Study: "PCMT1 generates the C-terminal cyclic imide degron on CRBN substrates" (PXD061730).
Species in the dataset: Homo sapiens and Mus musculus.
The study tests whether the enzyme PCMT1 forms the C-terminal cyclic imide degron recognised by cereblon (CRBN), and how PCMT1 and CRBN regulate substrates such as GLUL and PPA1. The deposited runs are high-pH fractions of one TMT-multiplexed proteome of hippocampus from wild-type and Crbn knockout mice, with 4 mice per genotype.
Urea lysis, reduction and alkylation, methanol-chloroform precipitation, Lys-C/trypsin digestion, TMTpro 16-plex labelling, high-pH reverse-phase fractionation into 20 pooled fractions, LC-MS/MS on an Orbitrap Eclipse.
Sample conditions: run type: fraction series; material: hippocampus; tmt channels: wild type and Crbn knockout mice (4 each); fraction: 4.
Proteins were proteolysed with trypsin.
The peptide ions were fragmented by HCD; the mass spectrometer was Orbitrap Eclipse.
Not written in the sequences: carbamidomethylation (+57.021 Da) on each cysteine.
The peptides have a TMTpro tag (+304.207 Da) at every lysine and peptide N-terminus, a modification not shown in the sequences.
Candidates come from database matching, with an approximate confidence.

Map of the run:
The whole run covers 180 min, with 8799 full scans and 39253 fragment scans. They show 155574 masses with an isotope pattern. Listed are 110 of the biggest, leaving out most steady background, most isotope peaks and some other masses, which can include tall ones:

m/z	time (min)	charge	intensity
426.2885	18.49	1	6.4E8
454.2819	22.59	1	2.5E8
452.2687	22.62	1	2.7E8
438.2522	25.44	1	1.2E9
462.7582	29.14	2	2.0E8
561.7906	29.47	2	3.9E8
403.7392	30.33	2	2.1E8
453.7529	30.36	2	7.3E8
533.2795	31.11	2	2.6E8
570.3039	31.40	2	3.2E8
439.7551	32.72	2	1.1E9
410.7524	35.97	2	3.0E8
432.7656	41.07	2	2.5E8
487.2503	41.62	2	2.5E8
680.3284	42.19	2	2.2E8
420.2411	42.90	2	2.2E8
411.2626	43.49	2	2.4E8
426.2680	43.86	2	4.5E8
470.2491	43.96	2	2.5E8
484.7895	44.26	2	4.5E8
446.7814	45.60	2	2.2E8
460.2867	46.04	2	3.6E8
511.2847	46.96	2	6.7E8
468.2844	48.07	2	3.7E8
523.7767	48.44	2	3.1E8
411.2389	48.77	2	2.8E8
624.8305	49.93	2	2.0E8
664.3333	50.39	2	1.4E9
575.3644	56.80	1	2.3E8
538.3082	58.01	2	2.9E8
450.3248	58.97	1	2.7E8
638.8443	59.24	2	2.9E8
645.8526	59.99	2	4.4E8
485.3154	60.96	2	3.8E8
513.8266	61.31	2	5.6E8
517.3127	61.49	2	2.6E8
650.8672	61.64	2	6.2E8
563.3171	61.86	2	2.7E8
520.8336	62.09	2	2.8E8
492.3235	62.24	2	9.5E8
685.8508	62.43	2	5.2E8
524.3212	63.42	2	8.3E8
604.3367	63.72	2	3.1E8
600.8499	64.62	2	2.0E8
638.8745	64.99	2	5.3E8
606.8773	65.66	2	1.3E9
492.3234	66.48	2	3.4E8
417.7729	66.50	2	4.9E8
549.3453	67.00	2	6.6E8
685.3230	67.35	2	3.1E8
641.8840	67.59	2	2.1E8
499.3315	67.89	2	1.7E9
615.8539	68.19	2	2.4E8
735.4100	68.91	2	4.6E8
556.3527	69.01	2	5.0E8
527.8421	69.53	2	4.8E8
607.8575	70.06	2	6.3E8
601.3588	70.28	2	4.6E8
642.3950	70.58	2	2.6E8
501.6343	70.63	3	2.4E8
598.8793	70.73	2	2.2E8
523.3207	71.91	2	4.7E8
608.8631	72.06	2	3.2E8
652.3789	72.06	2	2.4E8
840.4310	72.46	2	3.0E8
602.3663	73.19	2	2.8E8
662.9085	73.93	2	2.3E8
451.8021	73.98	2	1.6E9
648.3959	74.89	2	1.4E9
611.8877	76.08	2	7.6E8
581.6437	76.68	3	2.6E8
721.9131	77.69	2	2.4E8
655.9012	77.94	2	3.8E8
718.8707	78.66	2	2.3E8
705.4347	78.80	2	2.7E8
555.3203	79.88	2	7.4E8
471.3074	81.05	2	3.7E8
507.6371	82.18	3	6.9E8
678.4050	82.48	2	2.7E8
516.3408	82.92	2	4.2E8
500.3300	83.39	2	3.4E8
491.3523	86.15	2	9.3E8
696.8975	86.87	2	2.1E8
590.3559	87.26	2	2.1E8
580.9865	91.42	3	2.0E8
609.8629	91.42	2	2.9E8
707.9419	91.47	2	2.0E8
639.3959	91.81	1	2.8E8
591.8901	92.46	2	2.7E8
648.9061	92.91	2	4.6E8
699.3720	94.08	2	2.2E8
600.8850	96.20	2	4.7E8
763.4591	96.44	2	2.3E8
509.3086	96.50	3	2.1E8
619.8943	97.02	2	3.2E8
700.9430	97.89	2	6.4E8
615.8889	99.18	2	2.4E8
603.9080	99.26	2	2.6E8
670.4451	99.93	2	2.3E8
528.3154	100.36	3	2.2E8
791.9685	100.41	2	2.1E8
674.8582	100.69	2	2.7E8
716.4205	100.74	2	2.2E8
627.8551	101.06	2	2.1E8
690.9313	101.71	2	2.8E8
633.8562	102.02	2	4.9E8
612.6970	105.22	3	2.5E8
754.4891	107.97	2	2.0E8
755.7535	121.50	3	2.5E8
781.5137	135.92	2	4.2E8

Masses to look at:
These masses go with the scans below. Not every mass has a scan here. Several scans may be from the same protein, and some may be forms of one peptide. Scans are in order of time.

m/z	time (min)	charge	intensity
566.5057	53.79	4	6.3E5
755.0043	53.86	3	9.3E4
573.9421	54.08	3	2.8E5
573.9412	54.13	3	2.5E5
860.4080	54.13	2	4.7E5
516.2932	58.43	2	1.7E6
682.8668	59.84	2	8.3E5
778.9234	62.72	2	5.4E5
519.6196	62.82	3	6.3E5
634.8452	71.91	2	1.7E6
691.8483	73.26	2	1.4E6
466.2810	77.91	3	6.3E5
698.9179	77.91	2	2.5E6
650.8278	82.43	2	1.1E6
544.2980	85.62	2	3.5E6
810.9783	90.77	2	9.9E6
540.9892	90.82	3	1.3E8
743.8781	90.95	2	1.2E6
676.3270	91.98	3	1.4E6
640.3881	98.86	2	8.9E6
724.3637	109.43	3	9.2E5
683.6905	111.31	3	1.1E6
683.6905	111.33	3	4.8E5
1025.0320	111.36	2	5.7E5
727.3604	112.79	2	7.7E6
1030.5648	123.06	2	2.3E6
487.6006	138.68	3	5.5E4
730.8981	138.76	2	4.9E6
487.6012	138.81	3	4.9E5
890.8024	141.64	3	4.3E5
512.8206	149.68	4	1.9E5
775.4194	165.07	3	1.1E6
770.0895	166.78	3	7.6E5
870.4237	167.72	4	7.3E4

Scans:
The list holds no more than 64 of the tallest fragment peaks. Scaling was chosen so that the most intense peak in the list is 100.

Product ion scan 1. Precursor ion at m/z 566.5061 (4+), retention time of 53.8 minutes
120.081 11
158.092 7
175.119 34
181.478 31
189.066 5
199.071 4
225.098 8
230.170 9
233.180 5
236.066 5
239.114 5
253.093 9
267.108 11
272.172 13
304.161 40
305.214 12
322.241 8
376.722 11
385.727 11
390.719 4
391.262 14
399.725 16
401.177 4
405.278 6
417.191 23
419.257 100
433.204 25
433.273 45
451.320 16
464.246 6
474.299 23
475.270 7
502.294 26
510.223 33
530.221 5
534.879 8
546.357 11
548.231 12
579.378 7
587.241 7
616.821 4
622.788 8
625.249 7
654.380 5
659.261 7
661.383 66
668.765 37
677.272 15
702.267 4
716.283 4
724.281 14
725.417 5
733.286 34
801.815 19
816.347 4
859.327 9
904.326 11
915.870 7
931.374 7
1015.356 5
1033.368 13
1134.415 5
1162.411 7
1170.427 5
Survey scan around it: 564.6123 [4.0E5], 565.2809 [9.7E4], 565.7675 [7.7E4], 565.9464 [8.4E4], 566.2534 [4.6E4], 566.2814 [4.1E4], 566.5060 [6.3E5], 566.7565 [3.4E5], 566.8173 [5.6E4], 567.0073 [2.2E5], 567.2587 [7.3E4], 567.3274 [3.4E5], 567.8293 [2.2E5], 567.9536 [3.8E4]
Leading candidate: QLDHESDDADREDEER, firm, 99%
From: DmX-like protein 2 (Dmxl2, Q8BPN8)
Assignments: 175.119 y1, 304.161 y2, 433.204 y3, 548.231 y4, 677.272 y5, 417.191 y6++, 510.223 y8++, 625.249 y10++, 668.765 y11++, 733.286 y12++, 801.815 y13++, 534.879 y13+++, 859.327 y14++, 915.870 y15++, 433.273 b1, 546.357 b2, 661.383 b3, 399.725 b4++, 464.246 b5++, 622.788 b8++, 158.092 y1-NH3, 530.221 y4-H2O, 659.261 y5-H2O, 816.347 y6-NH3, 931.374 y7-NH3, 724.281 y12-H2O++, 390.719 b4-H2O++, 405.278 a1, 225.098 DH-CO internal, 239.114 HE-CO internal, 253.093 DH internal, 267.108 HE internal, 401.177 DRE internal, 305.214 whole tag

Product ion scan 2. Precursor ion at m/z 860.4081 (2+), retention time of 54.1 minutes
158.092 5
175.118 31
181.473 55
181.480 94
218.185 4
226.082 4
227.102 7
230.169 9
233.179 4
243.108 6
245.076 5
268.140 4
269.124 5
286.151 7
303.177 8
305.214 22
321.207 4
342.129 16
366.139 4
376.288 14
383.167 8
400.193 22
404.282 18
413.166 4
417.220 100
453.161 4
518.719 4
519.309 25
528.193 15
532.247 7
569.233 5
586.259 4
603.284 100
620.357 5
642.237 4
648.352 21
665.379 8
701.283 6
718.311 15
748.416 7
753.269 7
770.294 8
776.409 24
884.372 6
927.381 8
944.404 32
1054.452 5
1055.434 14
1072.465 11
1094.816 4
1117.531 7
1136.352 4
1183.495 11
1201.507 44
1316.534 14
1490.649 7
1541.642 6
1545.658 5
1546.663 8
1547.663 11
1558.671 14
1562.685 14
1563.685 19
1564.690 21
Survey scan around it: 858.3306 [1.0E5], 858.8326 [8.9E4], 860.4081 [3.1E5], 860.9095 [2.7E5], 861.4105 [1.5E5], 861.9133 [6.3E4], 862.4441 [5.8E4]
Leading candidate: VDEQPEDADNQR, firm, 99%
From: Voltage-dependent N-type calcium channel subunit alpha-1B (Cacna1b, O55017)
Assignments: 175.118 y1, 303.177 y2, 417.220 y3, 532.247 y4, 603.284 y5, 718.311 y6, 944.404 y8, 1072.465 y9, 1201.507 y10, 1316.534 y11, 404.282 b1, 519.309 b2, 648.352 b3, 776.409 b4, 1117.531 b7, 158.092 y1-NH3, 286.151 y2-NH3, 400.193 y3-NH3, 586.259 y5-NH3, 701.283 y6-NH3, 927.381 y8-NH3, 1054.452 y9-H2O, 1055.434 y9-NH3, 1183.495 y10-H2O, 376.288 a1, 620.357 a3, 748.416 a4, 227.102 PE internal, 243.108 NQ internal, 245.076 DE internal, 342.129 PED internal, 413.166 PEDA internal, 528.193 PEDAD internal, 642.237 PEDADN internal, 305.214 whole tag

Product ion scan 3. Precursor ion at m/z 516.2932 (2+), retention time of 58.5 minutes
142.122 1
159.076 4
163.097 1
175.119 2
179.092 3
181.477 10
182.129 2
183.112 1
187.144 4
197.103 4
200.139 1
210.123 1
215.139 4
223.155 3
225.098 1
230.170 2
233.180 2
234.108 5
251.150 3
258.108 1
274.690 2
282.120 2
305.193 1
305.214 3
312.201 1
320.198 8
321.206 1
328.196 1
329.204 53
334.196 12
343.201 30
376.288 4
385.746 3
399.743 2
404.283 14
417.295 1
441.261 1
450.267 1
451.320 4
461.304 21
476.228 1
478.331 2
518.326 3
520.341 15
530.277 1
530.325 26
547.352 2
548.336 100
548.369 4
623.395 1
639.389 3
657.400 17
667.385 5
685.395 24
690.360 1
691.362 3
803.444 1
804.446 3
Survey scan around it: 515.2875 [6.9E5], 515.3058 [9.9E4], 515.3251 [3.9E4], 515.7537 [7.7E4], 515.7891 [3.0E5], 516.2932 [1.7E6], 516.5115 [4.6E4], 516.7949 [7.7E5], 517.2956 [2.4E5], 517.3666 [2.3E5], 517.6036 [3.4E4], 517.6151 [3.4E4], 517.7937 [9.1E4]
Leading candidate: VGSHITGG, good, 95%
From: V-type proton ATPase catalytic subunit A (Atp6v1a, P50516)
Assignments: 234.108 y3, 404.283 b1, 461.304 b2, 548.336 b3, 685.395 b4, 343.201 b4++, 399.743 b5++, 450.267 b6++, 530.325 b3-H2O, 667.385 b4-H2O, 334.196 b4-H2O++, 441.261 b6-H2O++, 376.288 a1, 520.341 a3, 657.400 a4, 159.076 TG internal, 187.144 IT-CO internal, 197.103 SH-CO internal, 215.139 IT internal, 223.155 HI-CO internal, 225.098 SH internal, 251.150 HI internal, 282.120 GSH internal, 305.214 whole tag

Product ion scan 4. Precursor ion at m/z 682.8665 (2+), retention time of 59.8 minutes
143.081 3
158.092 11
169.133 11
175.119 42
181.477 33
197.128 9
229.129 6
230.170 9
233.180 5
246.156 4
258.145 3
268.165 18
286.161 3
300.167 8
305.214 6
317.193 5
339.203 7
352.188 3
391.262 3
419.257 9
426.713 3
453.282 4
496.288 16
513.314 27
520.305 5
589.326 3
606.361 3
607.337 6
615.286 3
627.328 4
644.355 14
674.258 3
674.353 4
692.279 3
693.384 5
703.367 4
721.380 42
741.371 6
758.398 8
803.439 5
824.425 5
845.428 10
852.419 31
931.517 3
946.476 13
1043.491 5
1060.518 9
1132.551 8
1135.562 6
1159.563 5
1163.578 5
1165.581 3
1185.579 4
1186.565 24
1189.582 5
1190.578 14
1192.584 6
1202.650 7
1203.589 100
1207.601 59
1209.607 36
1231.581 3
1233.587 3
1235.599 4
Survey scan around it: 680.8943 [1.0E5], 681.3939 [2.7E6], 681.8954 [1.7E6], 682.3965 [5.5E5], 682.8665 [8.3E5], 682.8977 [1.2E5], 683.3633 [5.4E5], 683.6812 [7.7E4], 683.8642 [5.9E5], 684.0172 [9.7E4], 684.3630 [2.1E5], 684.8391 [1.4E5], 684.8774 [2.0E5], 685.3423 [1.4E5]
Leading candidate: NTSNMPVAAR, firm, 99%
From: V-type proton ATPase catalytic subunit A (Atp6v1a, P50516)
Assignments: 175.119 y1, 246.156 y2, 317.193 y3, 513.314 y5, 644.355 y6, 758.398 y7, 845.428 y8, 946.476 y9, 419.257 b1, 520.305 b2, 607.337 b3, 721.380 b4, 852.419 b5, 158.092 y1-NH3, 229.129 y2-NH3, 300.167 y3-NH3, 496.288 y5-NH3, 627.328 y6-NH3, 741.371 y7-NH3, 589.326 b3-H2O, 703.367 b4-H2O, 391.262 a1, 693.384 a4, 824.425 a5, 674.353 parent-NH3++, 268.165 PVA internal, 339.203 PVAA internal, 305.214 whole tag

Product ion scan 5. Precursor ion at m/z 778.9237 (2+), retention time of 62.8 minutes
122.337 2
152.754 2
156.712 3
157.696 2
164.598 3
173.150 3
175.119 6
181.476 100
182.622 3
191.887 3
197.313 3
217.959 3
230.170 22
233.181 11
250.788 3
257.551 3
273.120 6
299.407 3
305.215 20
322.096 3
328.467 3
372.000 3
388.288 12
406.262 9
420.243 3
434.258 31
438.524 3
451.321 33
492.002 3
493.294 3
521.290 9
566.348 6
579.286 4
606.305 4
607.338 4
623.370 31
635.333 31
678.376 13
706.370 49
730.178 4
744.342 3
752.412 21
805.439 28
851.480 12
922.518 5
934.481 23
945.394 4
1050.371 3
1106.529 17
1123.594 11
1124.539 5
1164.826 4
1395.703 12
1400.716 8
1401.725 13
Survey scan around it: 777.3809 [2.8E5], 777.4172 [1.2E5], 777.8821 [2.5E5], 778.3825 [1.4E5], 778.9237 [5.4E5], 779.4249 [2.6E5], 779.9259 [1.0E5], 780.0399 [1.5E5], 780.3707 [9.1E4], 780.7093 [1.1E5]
Leading candidate: ESNAVEGDK, firm, 99%
From: Voltage-dependent N-type calcium channel subunit alpha-1B (Cacna1b, O55017)
Assignments: 451.321 y1, 566.348 y2, 623.370 y3, 752.412 y4, 851.480 y5, 922.518 y6, 1123.594 y8, 434.258 b1, 521.290 b2, 635.333 b3, 706.370 b4, 805.439 b5, 934.481 b6, 1106.529 b8, 406.262 a1, 493.294 a2, 607.338 a3, 678.376 a4, 273.120 SNA internal, 305.215 whole tag

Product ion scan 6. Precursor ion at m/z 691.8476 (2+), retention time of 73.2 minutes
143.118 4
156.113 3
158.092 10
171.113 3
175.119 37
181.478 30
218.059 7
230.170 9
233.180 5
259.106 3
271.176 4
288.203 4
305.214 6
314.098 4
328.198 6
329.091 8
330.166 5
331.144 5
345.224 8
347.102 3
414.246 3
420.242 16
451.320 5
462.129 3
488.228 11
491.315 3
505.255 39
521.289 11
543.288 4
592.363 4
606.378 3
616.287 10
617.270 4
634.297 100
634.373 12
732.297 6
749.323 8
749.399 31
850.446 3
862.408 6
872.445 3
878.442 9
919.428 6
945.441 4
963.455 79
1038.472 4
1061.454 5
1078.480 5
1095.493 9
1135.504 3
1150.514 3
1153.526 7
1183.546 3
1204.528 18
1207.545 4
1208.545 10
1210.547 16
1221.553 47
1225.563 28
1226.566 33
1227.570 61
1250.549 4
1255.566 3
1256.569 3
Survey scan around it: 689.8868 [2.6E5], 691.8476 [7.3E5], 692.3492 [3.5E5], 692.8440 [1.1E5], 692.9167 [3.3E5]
Leading candidate: DTLDECGLR, firm, 99%
From: DmX-like protein 2 (Dmxl2, Q8BPN8)
Assignments: 175.119 y1, 288.203 y2, 345.224 y3, 505.255 y4, 634.297 y5, 749.323 y6, 862.408 y7, 963.455 y8, 420.242 b1, 521.289 b2, 634.373 b3, 749.399 b4, 878.442 b5, 1038.472 b6, 1095.493 b7, 158.092 y1-NH3, 271.176 y2-NH3, 328.198 y3-NH3, 488.228 y4-NH3, 616.287 y5-H2O, 617.270 y5-NH3, 732.297 y6-NH3, 945.441 y8-H2O, 606.378 a3, 850.446 a5, 143.118 GL-CO internal, 171.113 GL internal, 218.059 CG internal, 329.091 ECG-H2O internal, 330.166 TLD internal, 331.144 CGL internal, 347.102 ECG internal, 462.129 DECG internal, 305.214 whole tag

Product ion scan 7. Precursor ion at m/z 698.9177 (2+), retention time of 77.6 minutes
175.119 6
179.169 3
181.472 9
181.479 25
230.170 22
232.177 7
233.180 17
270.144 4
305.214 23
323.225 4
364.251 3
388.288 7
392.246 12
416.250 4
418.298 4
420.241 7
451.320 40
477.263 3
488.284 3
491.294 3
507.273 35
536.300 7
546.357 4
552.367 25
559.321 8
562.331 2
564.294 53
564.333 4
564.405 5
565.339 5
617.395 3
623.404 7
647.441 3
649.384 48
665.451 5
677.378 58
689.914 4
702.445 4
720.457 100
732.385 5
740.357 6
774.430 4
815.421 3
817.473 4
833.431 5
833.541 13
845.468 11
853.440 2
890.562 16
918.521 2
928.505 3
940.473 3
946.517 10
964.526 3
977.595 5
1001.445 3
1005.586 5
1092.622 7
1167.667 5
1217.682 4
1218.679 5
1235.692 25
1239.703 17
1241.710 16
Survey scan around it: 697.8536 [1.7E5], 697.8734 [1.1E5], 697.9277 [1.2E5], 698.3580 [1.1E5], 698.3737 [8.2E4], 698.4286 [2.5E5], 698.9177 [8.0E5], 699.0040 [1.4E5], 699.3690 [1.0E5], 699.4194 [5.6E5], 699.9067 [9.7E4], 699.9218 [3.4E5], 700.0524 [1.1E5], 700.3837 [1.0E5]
Leading candidate: DGSPATLK, firm, 98%
From: Vascular endothelial growth factor receptor 1 (Flt1, P35969)
Assignments: 451.320 y1, 564.405 y2, 665.451 y3, 833.541 y5, 977.595 y7, 420.241 b1, 477.263 b2, 564.294 b3, 732.385 b5, 833.431 b6, 946.517 b7, 647.441 y3-H2O, 815.421 b6-H2O, 928.505 b7-H2O, 392.246 a1, 536.300 a3, 918.521 a7, 689.914 parent-H2O++, 270.144 PAT internal, 305.214 whole tag

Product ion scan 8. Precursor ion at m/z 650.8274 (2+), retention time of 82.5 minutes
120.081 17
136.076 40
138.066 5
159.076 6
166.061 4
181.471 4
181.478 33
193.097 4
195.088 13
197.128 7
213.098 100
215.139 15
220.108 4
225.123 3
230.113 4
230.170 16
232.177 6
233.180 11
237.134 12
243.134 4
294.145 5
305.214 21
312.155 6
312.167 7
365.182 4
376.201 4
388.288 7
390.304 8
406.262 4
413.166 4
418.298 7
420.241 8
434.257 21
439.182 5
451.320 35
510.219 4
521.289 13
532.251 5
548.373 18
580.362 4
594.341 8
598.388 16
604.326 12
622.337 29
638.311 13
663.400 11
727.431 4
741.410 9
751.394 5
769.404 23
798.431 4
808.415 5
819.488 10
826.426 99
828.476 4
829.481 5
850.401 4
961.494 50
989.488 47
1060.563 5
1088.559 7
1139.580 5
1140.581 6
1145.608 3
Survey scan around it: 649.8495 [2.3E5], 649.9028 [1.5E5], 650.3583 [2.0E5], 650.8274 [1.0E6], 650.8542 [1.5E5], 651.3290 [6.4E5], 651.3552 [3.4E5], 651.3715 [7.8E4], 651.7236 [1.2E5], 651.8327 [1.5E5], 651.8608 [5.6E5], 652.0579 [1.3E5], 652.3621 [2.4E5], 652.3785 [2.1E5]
Leading candidate: ESTFGYVHG, firm, 99%
From: V-type proton ATPase catalytic subunit A (Atp6v1a, P50516)
Assignments: 213.098 y2, 312.167 y3, 532.251 y5, 434.257 b1, 521.289 b2, 622.337 b3, 769.404 b4, 826.426 b5, 989.488 b6, 1088.559 b7, 195.088 y2-H2O, 604.326 b3-H2O, 751.394 b4-H2O, 808.415 b5-H2O, 406.262 a1, 594.341 a3, 741.410 a4, 798.431 a5, 961.494 a6, 1060.563 a7, 237.134 VH internal, 120.081 imm. F, 136.076 imm. Y, 305.214 whole tag

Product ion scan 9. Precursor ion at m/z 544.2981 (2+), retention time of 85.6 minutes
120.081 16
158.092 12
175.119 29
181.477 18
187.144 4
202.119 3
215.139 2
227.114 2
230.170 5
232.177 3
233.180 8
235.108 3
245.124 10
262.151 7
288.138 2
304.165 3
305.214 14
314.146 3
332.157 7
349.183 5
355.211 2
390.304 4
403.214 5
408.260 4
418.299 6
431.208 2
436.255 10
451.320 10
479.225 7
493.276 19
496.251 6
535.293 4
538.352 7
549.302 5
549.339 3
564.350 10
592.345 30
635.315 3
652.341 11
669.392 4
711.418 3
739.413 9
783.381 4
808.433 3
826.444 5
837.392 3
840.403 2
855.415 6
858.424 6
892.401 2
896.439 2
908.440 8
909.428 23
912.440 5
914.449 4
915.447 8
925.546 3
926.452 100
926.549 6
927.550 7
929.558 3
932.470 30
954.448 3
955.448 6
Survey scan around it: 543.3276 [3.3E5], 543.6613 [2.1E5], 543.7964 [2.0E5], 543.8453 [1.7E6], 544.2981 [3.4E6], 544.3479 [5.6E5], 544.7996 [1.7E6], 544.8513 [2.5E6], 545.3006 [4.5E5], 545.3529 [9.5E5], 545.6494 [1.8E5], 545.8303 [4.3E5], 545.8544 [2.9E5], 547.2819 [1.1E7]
Leading candidate: MGVFSSR, firm, 99%
From: Dolichyl-phosphate beta-glucosyltransferase (Alg5, Q9DB25)
Assignments: 175.119 y1, 262.151 y2, 349.183 y3, 496.251 y4, 652.341 y6, 436.255 b1, 493.276 b2, 592.345 b3, 739.413 b4, 826.444 b5, 158.092 y1-NH3, 245.124 y2-NH3, 332.157 y3-NH3, 479.225 y4-NH3, 635.315 y6-NH3, 808.433 b5-H2O, 408.260 a1, 564.350 a3, 711.418 a4, 535.293 parent-H2O++, 304.165 GVF internal, 120.081 imm. F, 305.214 whole tag

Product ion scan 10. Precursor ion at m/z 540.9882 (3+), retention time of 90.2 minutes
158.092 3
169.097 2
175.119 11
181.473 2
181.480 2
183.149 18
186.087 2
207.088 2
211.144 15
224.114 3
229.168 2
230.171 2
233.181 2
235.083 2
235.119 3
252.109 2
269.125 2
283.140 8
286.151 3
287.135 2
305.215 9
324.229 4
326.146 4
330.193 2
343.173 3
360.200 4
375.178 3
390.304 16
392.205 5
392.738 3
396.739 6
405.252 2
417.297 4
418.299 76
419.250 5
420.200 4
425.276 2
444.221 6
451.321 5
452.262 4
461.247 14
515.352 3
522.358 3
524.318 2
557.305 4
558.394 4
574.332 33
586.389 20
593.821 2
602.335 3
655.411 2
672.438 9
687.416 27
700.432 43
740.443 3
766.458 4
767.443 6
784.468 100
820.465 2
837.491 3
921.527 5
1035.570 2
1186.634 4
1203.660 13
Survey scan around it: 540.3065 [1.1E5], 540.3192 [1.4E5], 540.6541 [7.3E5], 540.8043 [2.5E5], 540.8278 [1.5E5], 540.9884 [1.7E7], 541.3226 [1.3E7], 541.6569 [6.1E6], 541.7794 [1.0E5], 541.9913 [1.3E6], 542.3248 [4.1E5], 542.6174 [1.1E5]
Leading candidate: LPANHPLLTGQR, firm, 99%
From: V-type proton ATPase catalytic subunit A (Atp6v1a, P50516)
Assignments: 175.119 y1, 360.200 y3, 461.247 y4, 574.332 y5, 687.416 y6, 784.468 y7, 392.738 y7++, 921.527 y8, 1035.570 y9, 1203.660 y11, 602.335 y11++, 418.299 b1, 515.352 b2, 586.389 b3, 700.432 b4, 837.491 b5, 419.250 b5++, 524.318 b7++, 158.092 y1-NH3, 286.151 y2-NH3, 343.173 y3-NH3, 444.221 y4-NH3, 557.305 y5-NH3, 766.458 y7-H2O, 767.443 y7-NH3, 452.262 y8-H2O++, 1186.634 y11-NH3, 593.821 y11-NH3++, 820.465 b5-NH3, 390.304 a1, 558.394 a3, 672.438 a4, 169.097 PA internal, 183.149 PL-CO internal, 186.087 AN internal, 211.144 PL internal, 224.114 NH-CO internal, 235.119 HP internal, 252.109 NH internal, 269.125 TGQ-H2O internal, 283.140 PAN internal, 287.135 TGQ internal, 324.229 PLL internal, 420.200 PANH internal, 425.276 PLLT internal, 305.215 whole tag

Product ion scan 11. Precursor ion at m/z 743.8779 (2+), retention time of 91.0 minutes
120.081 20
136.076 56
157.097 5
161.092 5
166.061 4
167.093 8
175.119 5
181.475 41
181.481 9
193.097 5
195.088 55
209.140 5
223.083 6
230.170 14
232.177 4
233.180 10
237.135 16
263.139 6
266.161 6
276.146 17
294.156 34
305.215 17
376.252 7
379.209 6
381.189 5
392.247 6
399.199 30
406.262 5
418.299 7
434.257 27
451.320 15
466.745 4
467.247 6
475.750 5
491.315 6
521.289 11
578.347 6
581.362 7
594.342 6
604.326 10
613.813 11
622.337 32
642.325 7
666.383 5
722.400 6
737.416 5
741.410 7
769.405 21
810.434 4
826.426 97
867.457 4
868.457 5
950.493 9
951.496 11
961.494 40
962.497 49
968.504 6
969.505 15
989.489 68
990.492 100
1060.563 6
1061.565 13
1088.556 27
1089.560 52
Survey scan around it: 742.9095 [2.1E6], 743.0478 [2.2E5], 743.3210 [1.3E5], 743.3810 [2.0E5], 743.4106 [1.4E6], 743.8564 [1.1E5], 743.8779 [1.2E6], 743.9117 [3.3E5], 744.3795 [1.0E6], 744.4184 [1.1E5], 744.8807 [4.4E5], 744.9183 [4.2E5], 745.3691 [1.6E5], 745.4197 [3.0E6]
Against scan 8, this peptide measures about 186.10 Da heavier. The peaks in common include that scan's b1, b2, b3, b4, b5, b6 and b7. Moved by the same mass: scan 8's y2 to 399.199 (y4 here).
Leading candidate: ESTFGYVHGVS, firm, 99%
From: V-type proton ATPase catalytic subunit A (Atp6v1a, P50516)
Assignments: 399.199 y4, 434.257 b1, 521.289 b2, 622.337 b3, 769.405 b4, 826.426 b5, 989.489 b6, 1088.556 b7, 381.189 y4-H2O, 604.326 b3-H2O, 406.262 a1, 594.342 a3, 741.410 a4, 961.494 a6, 1060.563 a7, 294.156 VHG internal, 120.081 imm. F, 136.076 imm. Y, 305.215 whole tag

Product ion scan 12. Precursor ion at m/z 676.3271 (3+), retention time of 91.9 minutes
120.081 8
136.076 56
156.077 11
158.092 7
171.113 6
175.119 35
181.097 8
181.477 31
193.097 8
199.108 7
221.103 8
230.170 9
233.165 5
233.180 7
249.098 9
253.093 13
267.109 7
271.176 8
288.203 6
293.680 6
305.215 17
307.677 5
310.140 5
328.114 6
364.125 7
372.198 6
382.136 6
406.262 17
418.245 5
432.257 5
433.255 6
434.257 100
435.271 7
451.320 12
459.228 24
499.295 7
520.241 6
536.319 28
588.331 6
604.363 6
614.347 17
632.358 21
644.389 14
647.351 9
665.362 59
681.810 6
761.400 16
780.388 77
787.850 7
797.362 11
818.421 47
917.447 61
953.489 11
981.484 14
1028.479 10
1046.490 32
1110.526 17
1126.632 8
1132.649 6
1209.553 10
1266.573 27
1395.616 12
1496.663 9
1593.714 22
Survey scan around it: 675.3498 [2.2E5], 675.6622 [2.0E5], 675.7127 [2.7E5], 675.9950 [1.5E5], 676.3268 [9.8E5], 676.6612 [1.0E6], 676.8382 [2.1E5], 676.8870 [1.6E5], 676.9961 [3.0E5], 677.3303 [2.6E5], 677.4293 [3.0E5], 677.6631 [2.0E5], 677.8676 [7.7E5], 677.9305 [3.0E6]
Leading candidate: EPTEGYEHDETFLR, firm, 99%
From: Multifunctional methyltransferase subunit TRM112-like protein (Trmt112, Q9DCG9)
Assignments: 175.119 y1, 288.203 y2, 435.271 y3, 536.319 y4, 665.362 y5, 780.388 y6, 917.447 y7, 459.228 y7++, 1046.490 y8, 1209.553 y9, 1266.573 y10, 1395.616 y11, 1496.663 y12, 1593.714 y13, 797.362 y13++, 434.257 b1, 632.358 b3, 761.400 b4, 818.421 b5, 981.484 b6, 1110.526 b7, 681.810 b9++, 158.092 y1-NH3, 271.176 y2-NH3, 418.245 y3-NH3, 647.351 y5-H2O, 1028.479 y8-H2O, 614.347 b3-H2O, 787.850 b11-H2O++, 406.262 a1, 604.363 a3, 953.489 a6, 171.113 PT-CO internal, 181.097 PT-H2O internal, 199.108 PT internal, 249.098 EH-H2O internal, 253.093 HD internal, 267.109 EH internal, 364.125 EHD-H2O internal, 382.136 EHD internal, 120.081 imm. F, 136.076 imm. Y, 305.215 whole tag

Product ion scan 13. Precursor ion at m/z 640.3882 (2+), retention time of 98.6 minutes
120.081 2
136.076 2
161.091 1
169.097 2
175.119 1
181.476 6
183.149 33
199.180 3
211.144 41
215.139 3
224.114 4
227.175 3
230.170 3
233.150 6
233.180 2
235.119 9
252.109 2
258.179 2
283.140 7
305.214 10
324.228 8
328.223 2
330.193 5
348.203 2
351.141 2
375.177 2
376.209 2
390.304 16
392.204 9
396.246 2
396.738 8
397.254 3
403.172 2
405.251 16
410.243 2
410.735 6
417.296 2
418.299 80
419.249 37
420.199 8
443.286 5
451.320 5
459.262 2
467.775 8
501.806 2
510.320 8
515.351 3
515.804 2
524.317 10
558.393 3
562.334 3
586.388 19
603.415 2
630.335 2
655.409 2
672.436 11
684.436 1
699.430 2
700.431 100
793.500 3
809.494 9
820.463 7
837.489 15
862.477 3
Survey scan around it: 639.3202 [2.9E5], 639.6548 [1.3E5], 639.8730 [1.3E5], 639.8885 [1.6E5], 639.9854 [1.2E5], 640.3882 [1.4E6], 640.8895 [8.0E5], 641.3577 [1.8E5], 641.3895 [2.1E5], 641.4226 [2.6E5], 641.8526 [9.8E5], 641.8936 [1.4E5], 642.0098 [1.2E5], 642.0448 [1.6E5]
Compared with scan 10, this peptide measures about 341.18 Da lighter. Shared peaks include that scan's b1, b2, b3, b4, b5, b5++ and b7++. Shifted by that mass: that scan's y5 to 233.150 (y2 here), y7 to 443.286 (y4 here), y11 to 862.477 (y8 here).
Leading candidate: LPANHPLLT, firm, 99%
From: V-type proton ATPase catalytic subunit A (Atp6v1a, P50516)
Assignments: 233.150 y2, 443.286 y4, 862.477 y8, 418.299 b1, 515.351 b2, 586.388 b3, 700.431 b4, 837.489 b5, 419.249 b5++, 467.775 b6++, 524.317 b7++, 215.139 y2-H2O, 328.223 y3-H2O, 562.334 y5-H2O, 820.463 b5-NH3, 410.243 b5-H2O++, 410.735 b5-NH3++, 459.262 b6-NH3++, 515.804 b7-NH3++, 390.304 a1, 558.393 a3, 672.436 a4, 809.494 a5, 169.097 PA internal, 183.149 PL-CO internal, 199.180 LL-CO internal, 211.144 PL internal, 224.114 NH-CO internal, 227.175 LL internal, 235.119 HP internal, 252.109 NH internal, 283.140 PAN internal, 324.228 PLL internal, 348.203 HPL internal, 420.199 PANH internal, 630.335 PANHPL internal, 305.214 whole tag

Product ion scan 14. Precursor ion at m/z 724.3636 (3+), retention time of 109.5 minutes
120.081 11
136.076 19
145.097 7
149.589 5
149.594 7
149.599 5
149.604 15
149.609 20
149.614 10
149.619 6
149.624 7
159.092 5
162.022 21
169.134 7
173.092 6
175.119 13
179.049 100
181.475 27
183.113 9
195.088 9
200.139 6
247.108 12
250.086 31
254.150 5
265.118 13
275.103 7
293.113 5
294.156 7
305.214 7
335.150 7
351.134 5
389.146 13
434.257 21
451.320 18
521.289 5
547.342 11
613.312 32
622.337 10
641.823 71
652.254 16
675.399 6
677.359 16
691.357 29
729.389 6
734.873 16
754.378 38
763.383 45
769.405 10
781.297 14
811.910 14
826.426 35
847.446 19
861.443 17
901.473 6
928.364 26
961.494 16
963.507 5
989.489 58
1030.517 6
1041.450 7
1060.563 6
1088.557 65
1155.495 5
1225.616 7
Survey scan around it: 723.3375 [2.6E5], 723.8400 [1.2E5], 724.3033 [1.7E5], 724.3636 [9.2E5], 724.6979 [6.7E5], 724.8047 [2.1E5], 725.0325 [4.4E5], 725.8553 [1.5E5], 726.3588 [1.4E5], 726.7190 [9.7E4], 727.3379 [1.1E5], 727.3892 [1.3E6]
Compared with scan 11, the neutral mass is about 684.33 Da heavier. The peaks in common include that scan's b1, b2, b3, b4, b5, b6 and b7.
Leading candidate: ESTFGYVHGVSGPVVTAC, firm, 99%
From: V-type proton ATPase catalytic subunit A (Atp6v1a, P50516)
Assignments: 179.049 y1, 250.086 y2, 351.134 y3, 434.257 b1, 521.289 b2, 622.337 b3, 769.405 b4, 826.426 b5, 989.489 b6, 1088.557 b7, 1225.616 b8, 613.312 b8++, 641.823 b9++, 691.357 b10++, 734.873 b11++, 763.383 b12++, 811.910 b13++, 861.443 b14++, 961.494 b16++, 754.378 b12-H2O++, 1060.563 a7, 145.097 TA-CO internal, 173.092 TA internal, 195.088 HG internal, 254.150 GPV internal, 294.156 VHG internal, 120.081 imm. F, 136.076 imm. Y, 305.214 whole tag

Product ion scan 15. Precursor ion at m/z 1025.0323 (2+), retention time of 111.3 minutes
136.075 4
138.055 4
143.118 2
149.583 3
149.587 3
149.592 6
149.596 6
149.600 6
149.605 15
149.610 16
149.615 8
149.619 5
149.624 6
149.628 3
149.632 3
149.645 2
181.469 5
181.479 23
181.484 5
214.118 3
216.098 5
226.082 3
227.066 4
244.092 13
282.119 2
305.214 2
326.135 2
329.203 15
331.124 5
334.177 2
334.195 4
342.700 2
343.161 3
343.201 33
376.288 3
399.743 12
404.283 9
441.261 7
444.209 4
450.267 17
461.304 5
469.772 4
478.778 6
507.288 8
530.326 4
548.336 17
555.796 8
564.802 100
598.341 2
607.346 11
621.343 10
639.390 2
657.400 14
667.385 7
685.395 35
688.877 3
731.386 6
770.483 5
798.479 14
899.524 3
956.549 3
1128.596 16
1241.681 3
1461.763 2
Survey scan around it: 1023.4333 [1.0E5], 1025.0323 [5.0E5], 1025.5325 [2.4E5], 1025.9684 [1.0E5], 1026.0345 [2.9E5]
Against scan 3, the neutral mass is about 1017.48 Da heavier. The peaks in common include scan 3's b1, b2, b3 and b4.
Leading candidate: VGSHITGGDIYGIVNEN, firm, 99%
From: V-type proton ATPase catalytic subunit A (Atp6v1a, P50516)
Assignments: 404.283 b1, 461.304 b2, 548.336 b3, 685.395 b4, 798.479 b5, 899.524 b6, 956.549 b7, 507.288 b8++, 1128.596 b9, 564.802 b9++, 1241.681 b10, 621.343 b10++, 1461.763 b12, 731.386 b12++, 244.092 y2-H2O, 530.326 b3-H2O, 667.385 b4-H2O, 555.796 b9-H2O++, 376.288 a1, 657.400 a4, 770.483 a5, 214.118 VN internal, 216.098 TGG internal, 282.119 GSH internal, 331.124 TGGD internal, 334.177 IYG internal, 343.161 VNE internal, 136.075 imm. Y, 305.214 whole tag

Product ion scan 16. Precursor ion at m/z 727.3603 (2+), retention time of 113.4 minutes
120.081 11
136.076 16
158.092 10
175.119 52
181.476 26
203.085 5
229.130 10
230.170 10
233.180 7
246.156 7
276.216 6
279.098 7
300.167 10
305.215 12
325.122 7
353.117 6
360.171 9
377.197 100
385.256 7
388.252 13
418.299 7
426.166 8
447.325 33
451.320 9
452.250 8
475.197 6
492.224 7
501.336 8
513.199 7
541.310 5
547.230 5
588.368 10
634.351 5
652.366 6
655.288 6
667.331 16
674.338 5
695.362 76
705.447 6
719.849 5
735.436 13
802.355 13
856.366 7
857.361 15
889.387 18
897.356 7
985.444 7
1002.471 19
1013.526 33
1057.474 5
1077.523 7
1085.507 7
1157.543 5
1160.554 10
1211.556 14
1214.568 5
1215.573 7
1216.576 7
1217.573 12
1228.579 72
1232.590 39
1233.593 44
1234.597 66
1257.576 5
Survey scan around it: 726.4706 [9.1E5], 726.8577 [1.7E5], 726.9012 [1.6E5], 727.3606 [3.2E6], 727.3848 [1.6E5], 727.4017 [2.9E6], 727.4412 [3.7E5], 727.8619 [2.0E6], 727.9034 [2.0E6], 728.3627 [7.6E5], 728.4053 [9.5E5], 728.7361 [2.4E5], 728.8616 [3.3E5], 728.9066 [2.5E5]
Leading candidate: M[+15.9949]ISFYDMAR, firm, 99%
From: V-type proton ATPase catalytic subunit A (Atp6v1a, P50516)
Assignments: 175.119 y1, 246.156 y2, 377.197 y3, 492.224 y4, 655.288 y5, 802.355 y6, 889.387 y7, 1002.471 y8, 452.250 b1, 652.366 b3, 1077.523 b6, 158.092 y1-NH3, 229.130 y2-NH3, 360.171 y3-NH3, 475.197 y4-NH3, 985.444 y8-NH3, 501.336 b2-CH4SO, 588.368 b3-CH4SO, 634.351 b3-H2O, 735.436 b4-CH4SO, 1013.526 b6-CH4SO, 695.362 parent-CH4SO++, 426.166 FYD internal, 513.199 SFYD internal, 120.081 imm. F, 136.076 imm. Y, 305.215 whole tag

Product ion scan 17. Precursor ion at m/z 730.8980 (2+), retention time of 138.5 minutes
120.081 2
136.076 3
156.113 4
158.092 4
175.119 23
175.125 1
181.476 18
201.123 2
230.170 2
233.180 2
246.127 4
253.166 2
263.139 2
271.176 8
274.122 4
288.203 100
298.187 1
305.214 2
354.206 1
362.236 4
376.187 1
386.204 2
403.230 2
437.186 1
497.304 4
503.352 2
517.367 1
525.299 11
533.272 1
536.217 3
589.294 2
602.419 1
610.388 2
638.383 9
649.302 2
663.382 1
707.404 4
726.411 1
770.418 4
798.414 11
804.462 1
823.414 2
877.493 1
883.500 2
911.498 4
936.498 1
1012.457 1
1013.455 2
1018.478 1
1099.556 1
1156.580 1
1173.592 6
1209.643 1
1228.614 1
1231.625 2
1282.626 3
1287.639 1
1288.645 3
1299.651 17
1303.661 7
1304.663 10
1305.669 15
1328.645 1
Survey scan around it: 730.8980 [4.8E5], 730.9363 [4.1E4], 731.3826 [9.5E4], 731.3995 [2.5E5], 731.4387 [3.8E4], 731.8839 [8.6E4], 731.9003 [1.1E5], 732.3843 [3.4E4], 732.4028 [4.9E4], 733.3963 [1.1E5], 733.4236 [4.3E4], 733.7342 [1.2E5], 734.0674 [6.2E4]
Leading candidate: GYICIFDIR, firm, 99%
From: DmX-like protein 2 (Dmxl2, Q8BPN8)
Assignments: 175.119 y1, 288.203 y2, 403.230 y3, 663.382 y5, 823.414 y6, 936.498 y7, 1099.556 y8, 362.236 b1, 525.299 b2, 638.383 b3, 798.414 b4, 911.498 b5, 1173.592 b7, 158.092 y1-NH3, 271.176 y2-NH3, 386.204 y3-NH3, 533.272 y4-NH3, 497.304 a2, 610.388 a3, 770.418 a4, 883.500 a5, 246.127 IC-CO internal, 274.122 IC internal, 376.187 IFD internal, 437.186 YIC internal, 536.217 CIFD internal, 120.081 imm. F, 136.076 imm. Y, 305.214 whole tag

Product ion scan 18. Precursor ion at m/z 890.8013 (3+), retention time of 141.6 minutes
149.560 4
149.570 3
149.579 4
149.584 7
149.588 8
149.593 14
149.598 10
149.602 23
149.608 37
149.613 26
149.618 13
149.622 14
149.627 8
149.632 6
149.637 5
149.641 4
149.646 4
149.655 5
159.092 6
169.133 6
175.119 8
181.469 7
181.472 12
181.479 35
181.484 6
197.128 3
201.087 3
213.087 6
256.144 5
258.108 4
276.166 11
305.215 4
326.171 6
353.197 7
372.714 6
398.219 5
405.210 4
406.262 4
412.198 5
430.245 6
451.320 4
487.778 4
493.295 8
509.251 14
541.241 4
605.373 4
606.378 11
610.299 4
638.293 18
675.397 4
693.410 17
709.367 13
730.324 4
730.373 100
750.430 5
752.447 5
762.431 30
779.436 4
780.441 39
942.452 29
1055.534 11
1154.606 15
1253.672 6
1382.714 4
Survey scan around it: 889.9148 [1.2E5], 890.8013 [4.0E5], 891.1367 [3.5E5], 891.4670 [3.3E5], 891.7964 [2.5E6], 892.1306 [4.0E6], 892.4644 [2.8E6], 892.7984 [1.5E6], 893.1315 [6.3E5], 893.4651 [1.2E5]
Leading candidate: TSLSSPPWQEVVLPDPVEETR, firm, 99%
From: Large ribosomal subunit protein bL21m (Mrpl21, Q9D1N9)
Assignments: 175.119 y1, 276.166 y2, 405.210 y3, 730.373 y6, 942.452 y8, 1055.534 y9, 1154.606 y10, 1253.672 y11, 1382.714 y12, 406.262 b1, 493.295 b2, 606.378 b3, 693.410 b4, 780.441 b5, 675.397 b4-H2O, 762.431 b5-H2O, 752.447 a5, 169.133 PV-CO internal, 197.128 PV internal, 213.087 PD internal, 258.108 QE internal, 326.171 LPD internal, 412.198 PWQ internal, 509.251 PPWQ internal, 541.241 PWQE internal, 638.293 PPWQE internal, 159.092 imm. W, 305.215 whole tag

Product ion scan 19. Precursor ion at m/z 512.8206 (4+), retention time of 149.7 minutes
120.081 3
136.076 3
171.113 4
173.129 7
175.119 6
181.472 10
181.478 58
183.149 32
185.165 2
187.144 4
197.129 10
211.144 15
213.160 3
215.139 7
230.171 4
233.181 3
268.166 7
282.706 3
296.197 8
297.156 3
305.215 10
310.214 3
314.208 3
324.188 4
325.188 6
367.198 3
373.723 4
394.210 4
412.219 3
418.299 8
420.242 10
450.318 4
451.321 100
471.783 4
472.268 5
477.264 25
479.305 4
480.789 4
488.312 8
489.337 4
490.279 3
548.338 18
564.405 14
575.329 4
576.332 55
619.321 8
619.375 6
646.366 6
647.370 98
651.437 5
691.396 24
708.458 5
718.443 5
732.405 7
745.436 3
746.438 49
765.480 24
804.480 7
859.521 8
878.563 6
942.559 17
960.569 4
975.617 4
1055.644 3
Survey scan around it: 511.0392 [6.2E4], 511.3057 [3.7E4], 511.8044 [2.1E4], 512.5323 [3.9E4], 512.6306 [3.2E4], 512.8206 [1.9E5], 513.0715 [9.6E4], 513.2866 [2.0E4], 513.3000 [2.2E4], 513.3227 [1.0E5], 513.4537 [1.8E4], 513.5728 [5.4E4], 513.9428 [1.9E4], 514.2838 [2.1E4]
Leading candidate: DGVAVITLPLGGSIK, firm, 99%
From: DmX-like protein 2 (Dmxl2, Q8BPN8)
Assignments: 451.321 y1, 564.405 y2, 282.706 y2++, 651.437 y3, 708.458 y4, 765.480 y5, 878.563 y6, 975.617 y7, 488.312 y7++, 420.242 b1, 477.264 b2, 576.332 b3, 647.370 b4, 746.438 b5, 859.521 b6, 960.569 b7, 479.305 y7-H2O++, 942.559 b7-H2O, 1055.644 b8-H2O, 548.338 a3, 619.375 a4, 718.443 a5, 171.113 VA internal, 183.149 LP-CO internal, 185.165 VI-CO internal, 187.144 IT-CO internal, 197.129 IT-H2O internal, 211.144 LP internal, 213.160 VI internal, 215.139 IT internal, 268.166 PLG internal, 296.197 VIT-H2O internal, 314.208 VIT internal, 325.188 PLGG internal, 412.219 PLGGS internal, 305.215 whole tag

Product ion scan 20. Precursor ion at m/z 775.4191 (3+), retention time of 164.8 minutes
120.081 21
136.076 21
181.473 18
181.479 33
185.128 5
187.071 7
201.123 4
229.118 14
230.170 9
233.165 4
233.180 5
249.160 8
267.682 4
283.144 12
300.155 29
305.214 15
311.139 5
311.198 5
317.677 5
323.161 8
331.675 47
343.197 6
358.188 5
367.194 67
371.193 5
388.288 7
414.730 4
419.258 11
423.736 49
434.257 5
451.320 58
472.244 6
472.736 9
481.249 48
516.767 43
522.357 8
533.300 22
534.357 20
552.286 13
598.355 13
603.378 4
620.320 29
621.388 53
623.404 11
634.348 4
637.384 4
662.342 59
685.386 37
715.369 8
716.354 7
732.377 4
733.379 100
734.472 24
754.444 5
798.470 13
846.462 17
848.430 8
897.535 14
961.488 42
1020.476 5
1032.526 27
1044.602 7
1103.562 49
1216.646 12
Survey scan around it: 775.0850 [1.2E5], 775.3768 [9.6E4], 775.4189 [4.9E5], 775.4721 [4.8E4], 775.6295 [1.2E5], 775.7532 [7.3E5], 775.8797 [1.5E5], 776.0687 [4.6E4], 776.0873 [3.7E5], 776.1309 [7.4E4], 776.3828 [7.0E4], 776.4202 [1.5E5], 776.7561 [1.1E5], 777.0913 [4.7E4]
Leading candidate: NNEALDAALFYLSM[+15.9949]K, firm, 99%
From: DmX-like protein 2 (Dmxl2, Q8BPN8)
Assignments: 451.320 y1, 598.355 y2, 685.386 y3, 343.197 y3++, 798.470 y4, 419.258 b1, 533.300 b2, 662.342 b3, 733.379 b4, 846.462 b5, 961.488 b6, 1032.526 b7, 1103.562 b8, 1216.646 b9, 534.357 y2-CH4SO, 621.388 y3-CH4SO, 311.198 y3-CH4SO++, 734.472 y4-CH4SO, 897.535 y5-CH4SO, 1044.602 y6-CH4SO, 715.369 b4-H2O, 716.354 b4-NH3, 634.348 a3, 185.128 AL internal, 187.071 DA internal, 201.123 LS internal, 229.118 LD internal, 283.144 FY-CO internal, 300.155 ALD internal, 311.139 FY internal, 371.193 ALDA internal, 120.081 imm. F, 136.076 imm. Y, 305.214 whole tag

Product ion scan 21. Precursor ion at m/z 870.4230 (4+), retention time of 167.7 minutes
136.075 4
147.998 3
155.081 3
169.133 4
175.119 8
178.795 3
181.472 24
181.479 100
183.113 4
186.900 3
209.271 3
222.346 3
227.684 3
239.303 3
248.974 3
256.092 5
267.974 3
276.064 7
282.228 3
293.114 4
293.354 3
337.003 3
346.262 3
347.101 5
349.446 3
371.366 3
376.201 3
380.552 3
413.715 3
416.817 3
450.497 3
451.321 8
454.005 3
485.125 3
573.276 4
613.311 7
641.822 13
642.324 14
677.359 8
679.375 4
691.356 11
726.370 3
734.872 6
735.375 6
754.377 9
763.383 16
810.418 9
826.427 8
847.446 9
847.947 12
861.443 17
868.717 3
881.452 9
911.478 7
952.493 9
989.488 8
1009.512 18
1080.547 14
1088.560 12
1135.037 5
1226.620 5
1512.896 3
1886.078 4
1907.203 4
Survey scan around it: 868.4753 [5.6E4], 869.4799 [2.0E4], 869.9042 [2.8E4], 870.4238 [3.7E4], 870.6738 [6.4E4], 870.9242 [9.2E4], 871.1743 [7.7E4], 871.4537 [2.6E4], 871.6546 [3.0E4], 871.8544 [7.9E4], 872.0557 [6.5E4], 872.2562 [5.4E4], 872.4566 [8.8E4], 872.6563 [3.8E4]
Compared with scan 14, the neutral mass is about 1307.59 Da heavier. Recurring here: that scan's b6, b7, b8++, b9++, b10++, b11++, b12++ and b14++.
Leading candidate: ESTFGYVHGVSGPVVTACDMAGAAMYELVR, firm, 99%
From: V-type proton ATPase catalytic subunit A (Atp6v1a, P50516)
Assignments: 175.119 y1, 679.375 y5, 810.418 y6, 881.452 y7, 952.493 y8, 1009.512 y9, 1080.547 y10, 826.427 b5, 989.488 b6, 1088.560 b7, 613.311 b8++, 641.822 b9++, 691.356 b10++, 734.872 b11++, 763.383 b12++, 861.443 b14++, 754.377 b12-H2O++, 347.101 ACD internal, 136.075 imm. Y, 642.324 b9++ M+1, 735.375 b11++ M+1

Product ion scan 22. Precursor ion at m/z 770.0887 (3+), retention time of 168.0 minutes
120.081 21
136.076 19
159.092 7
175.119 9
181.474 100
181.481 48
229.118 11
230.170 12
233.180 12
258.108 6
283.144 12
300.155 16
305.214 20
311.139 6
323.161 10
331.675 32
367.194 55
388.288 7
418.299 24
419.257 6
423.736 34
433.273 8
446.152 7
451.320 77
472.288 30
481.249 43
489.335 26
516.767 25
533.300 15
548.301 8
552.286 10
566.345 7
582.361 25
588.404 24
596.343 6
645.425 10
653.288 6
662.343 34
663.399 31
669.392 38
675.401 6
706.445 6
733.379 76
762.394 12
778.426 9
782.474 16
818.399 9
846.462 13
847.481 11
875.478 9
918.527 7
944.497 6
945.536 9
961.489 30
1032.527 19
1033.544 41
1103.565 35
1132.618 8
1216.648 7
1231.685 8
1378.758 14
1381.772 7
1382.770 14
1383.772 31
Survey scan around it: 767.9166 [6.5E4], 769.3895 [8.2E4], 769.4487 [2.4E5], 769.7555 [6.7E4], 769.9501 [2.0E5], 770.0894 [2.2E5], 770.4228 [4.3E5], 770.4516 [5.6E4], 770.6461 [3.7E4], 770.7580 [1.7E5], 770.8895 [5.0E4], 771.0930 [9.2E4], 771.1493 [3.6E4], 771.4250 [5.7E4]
Compared with scan 20, this peptide measures about 15.99 Da lighter. Recurring here: that scan's b3, b4, b5, b6, b7, b8, b9 and y1. Shifted by that mass: that scan's y2 to 582.361, y3 to 669.392, y4 to 782.474.
Leading candidate: NNEALDAALFYLSMK, firm, 99%
From: DmX-like protein 2 (Dmxl2, Q8BPN8)
Assignments: 451.320 y1, 582.361 y2, 669.392 y3, 782.474 y4, 945.536 y5, 419.257 b1, 533.300 b2, 662.343 b3, 733.379 b4, 846.462 b5, 961.489 b6, 1032.527 b7, 1103.565 b8, 1216.648 b9, 258.108 DAA internal, 300.155 ALD internal, 120.081 imm. F, 136.076 imm. Y, 305.214 whole tag

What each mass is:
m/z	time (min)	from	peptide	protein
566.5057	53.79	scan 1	QLDHESDDADREDEER	Dmxl2
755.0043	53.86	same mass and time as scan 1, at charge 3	QLDHESDDADREDEER	Dmxl2
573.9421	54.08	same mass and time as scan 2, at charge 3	VDEQPEDADNQR	Cacna1b
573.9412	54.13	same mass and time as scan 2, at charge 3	VDEQPEDADNQR	Cacna1b
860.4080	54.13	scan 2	VDEQPEDADNQR	Cacna1b
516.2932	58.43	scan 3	VGSHITGG	Atp6v1a
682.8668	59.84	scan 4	NTSNMPVAAR	Atp6v1a
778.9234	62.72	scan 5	ESNAVEGDK	Cacna1b
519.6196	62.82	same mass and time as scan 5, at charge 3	ESNAVEGDK	Cacna1b
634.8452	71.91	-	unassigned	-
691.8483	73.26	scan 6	DTLDECGLR	Dmxl2
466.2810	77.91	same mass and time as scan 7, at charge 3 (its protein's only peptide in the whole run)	DGSPATLK	Flt1 (rests on one peptide)
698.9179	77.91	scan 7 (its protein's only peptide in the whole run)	DGSPATLK	Flt1 (rests on one peptide)
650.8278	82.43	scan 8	ESTFGYVHG	Atp6v1a
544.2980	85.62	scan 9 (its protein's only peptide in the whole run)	MGVFSSR	Alg5 (rests on one peptide)
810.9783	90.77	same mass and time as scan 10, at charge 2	LPANHPLLTGQR	Atp6v1a
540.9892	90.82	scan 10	LPANHPLLTGQR	Atp6v1a
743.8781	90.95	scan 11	ESTFGYVHGVS	Atp6v1a
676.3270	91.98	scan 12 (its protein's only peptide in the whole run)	EPTEGYEHDETFLR	Trmt112 (rests on one peptide)
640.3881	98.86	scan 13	LPANHPLLT	Atp6v1a
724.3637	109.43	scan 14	ESTFGYVHGVSGPVVTAC	Atp6v1a
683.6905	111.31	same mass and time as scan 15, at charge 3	VGSHITGGDIYGIVNEN	Atp6v1a
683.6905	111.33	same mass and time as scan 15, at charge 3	VGSHITGGDIYGIVNEN	Atp6v1a
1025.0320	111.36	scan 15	VGSHITGGDIYGIVNEN	Atp6v1a
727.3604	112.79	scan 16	M[+15.9949]ISFYDMAR	Atp6v1a
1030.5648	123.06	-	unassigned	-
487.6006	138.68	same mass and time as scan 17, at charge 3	GYICIFDIR	Dmxl2
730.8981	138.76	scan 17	GYICIFDIR	Dmxl2
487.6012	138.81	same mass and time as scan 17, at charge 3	GYICIFDIR	Dmxl2
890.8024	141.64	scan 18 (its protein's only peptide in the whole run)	TSLSSPPWQEVVLPDPVEETR	Mrpl21 (rests on one peptide)
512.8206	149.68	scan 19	DGVAVITLPLGGSIK	Dmxl2
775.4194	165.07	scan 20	NNEALDAALFYLSM[+15.9949]K	Dmxl2
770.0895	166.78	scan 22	NNEALDAALFYLSMK	Dmxl2
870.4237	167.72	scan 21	ESTFGYVHGVSGPVVTACDMAGAAMYELVR	Atp6v1a

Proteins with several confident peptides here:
- Scans 1, 6, 17, 19, 20 and 22: 5 peptides of DmX-like protein 2 (Dmxl2, Q8BPN8). These scans cover residues 418-433, 1210-1224, 1559-1567, 1659-1673 and 2918-2926 of its 3032 residues.
- Scans 2 and 5: 2 peptides of Voltage-dependent N-type calcium channel subunit alpha-1B (Cacna1b, O55017). These scans cover residues 996-1004 and 1040-1051 of its 2327 residues.
- Scans 3, 4, 8, 10, 11, 13, 14, 15, 16 and 21: 10 peptides of V-type proton ATPase catalytic subunit A (Atp6v1a, P50516). These scans cover residues 15-44, 143-159, 221-232, 314-323 and 544-552 of its 617 residues.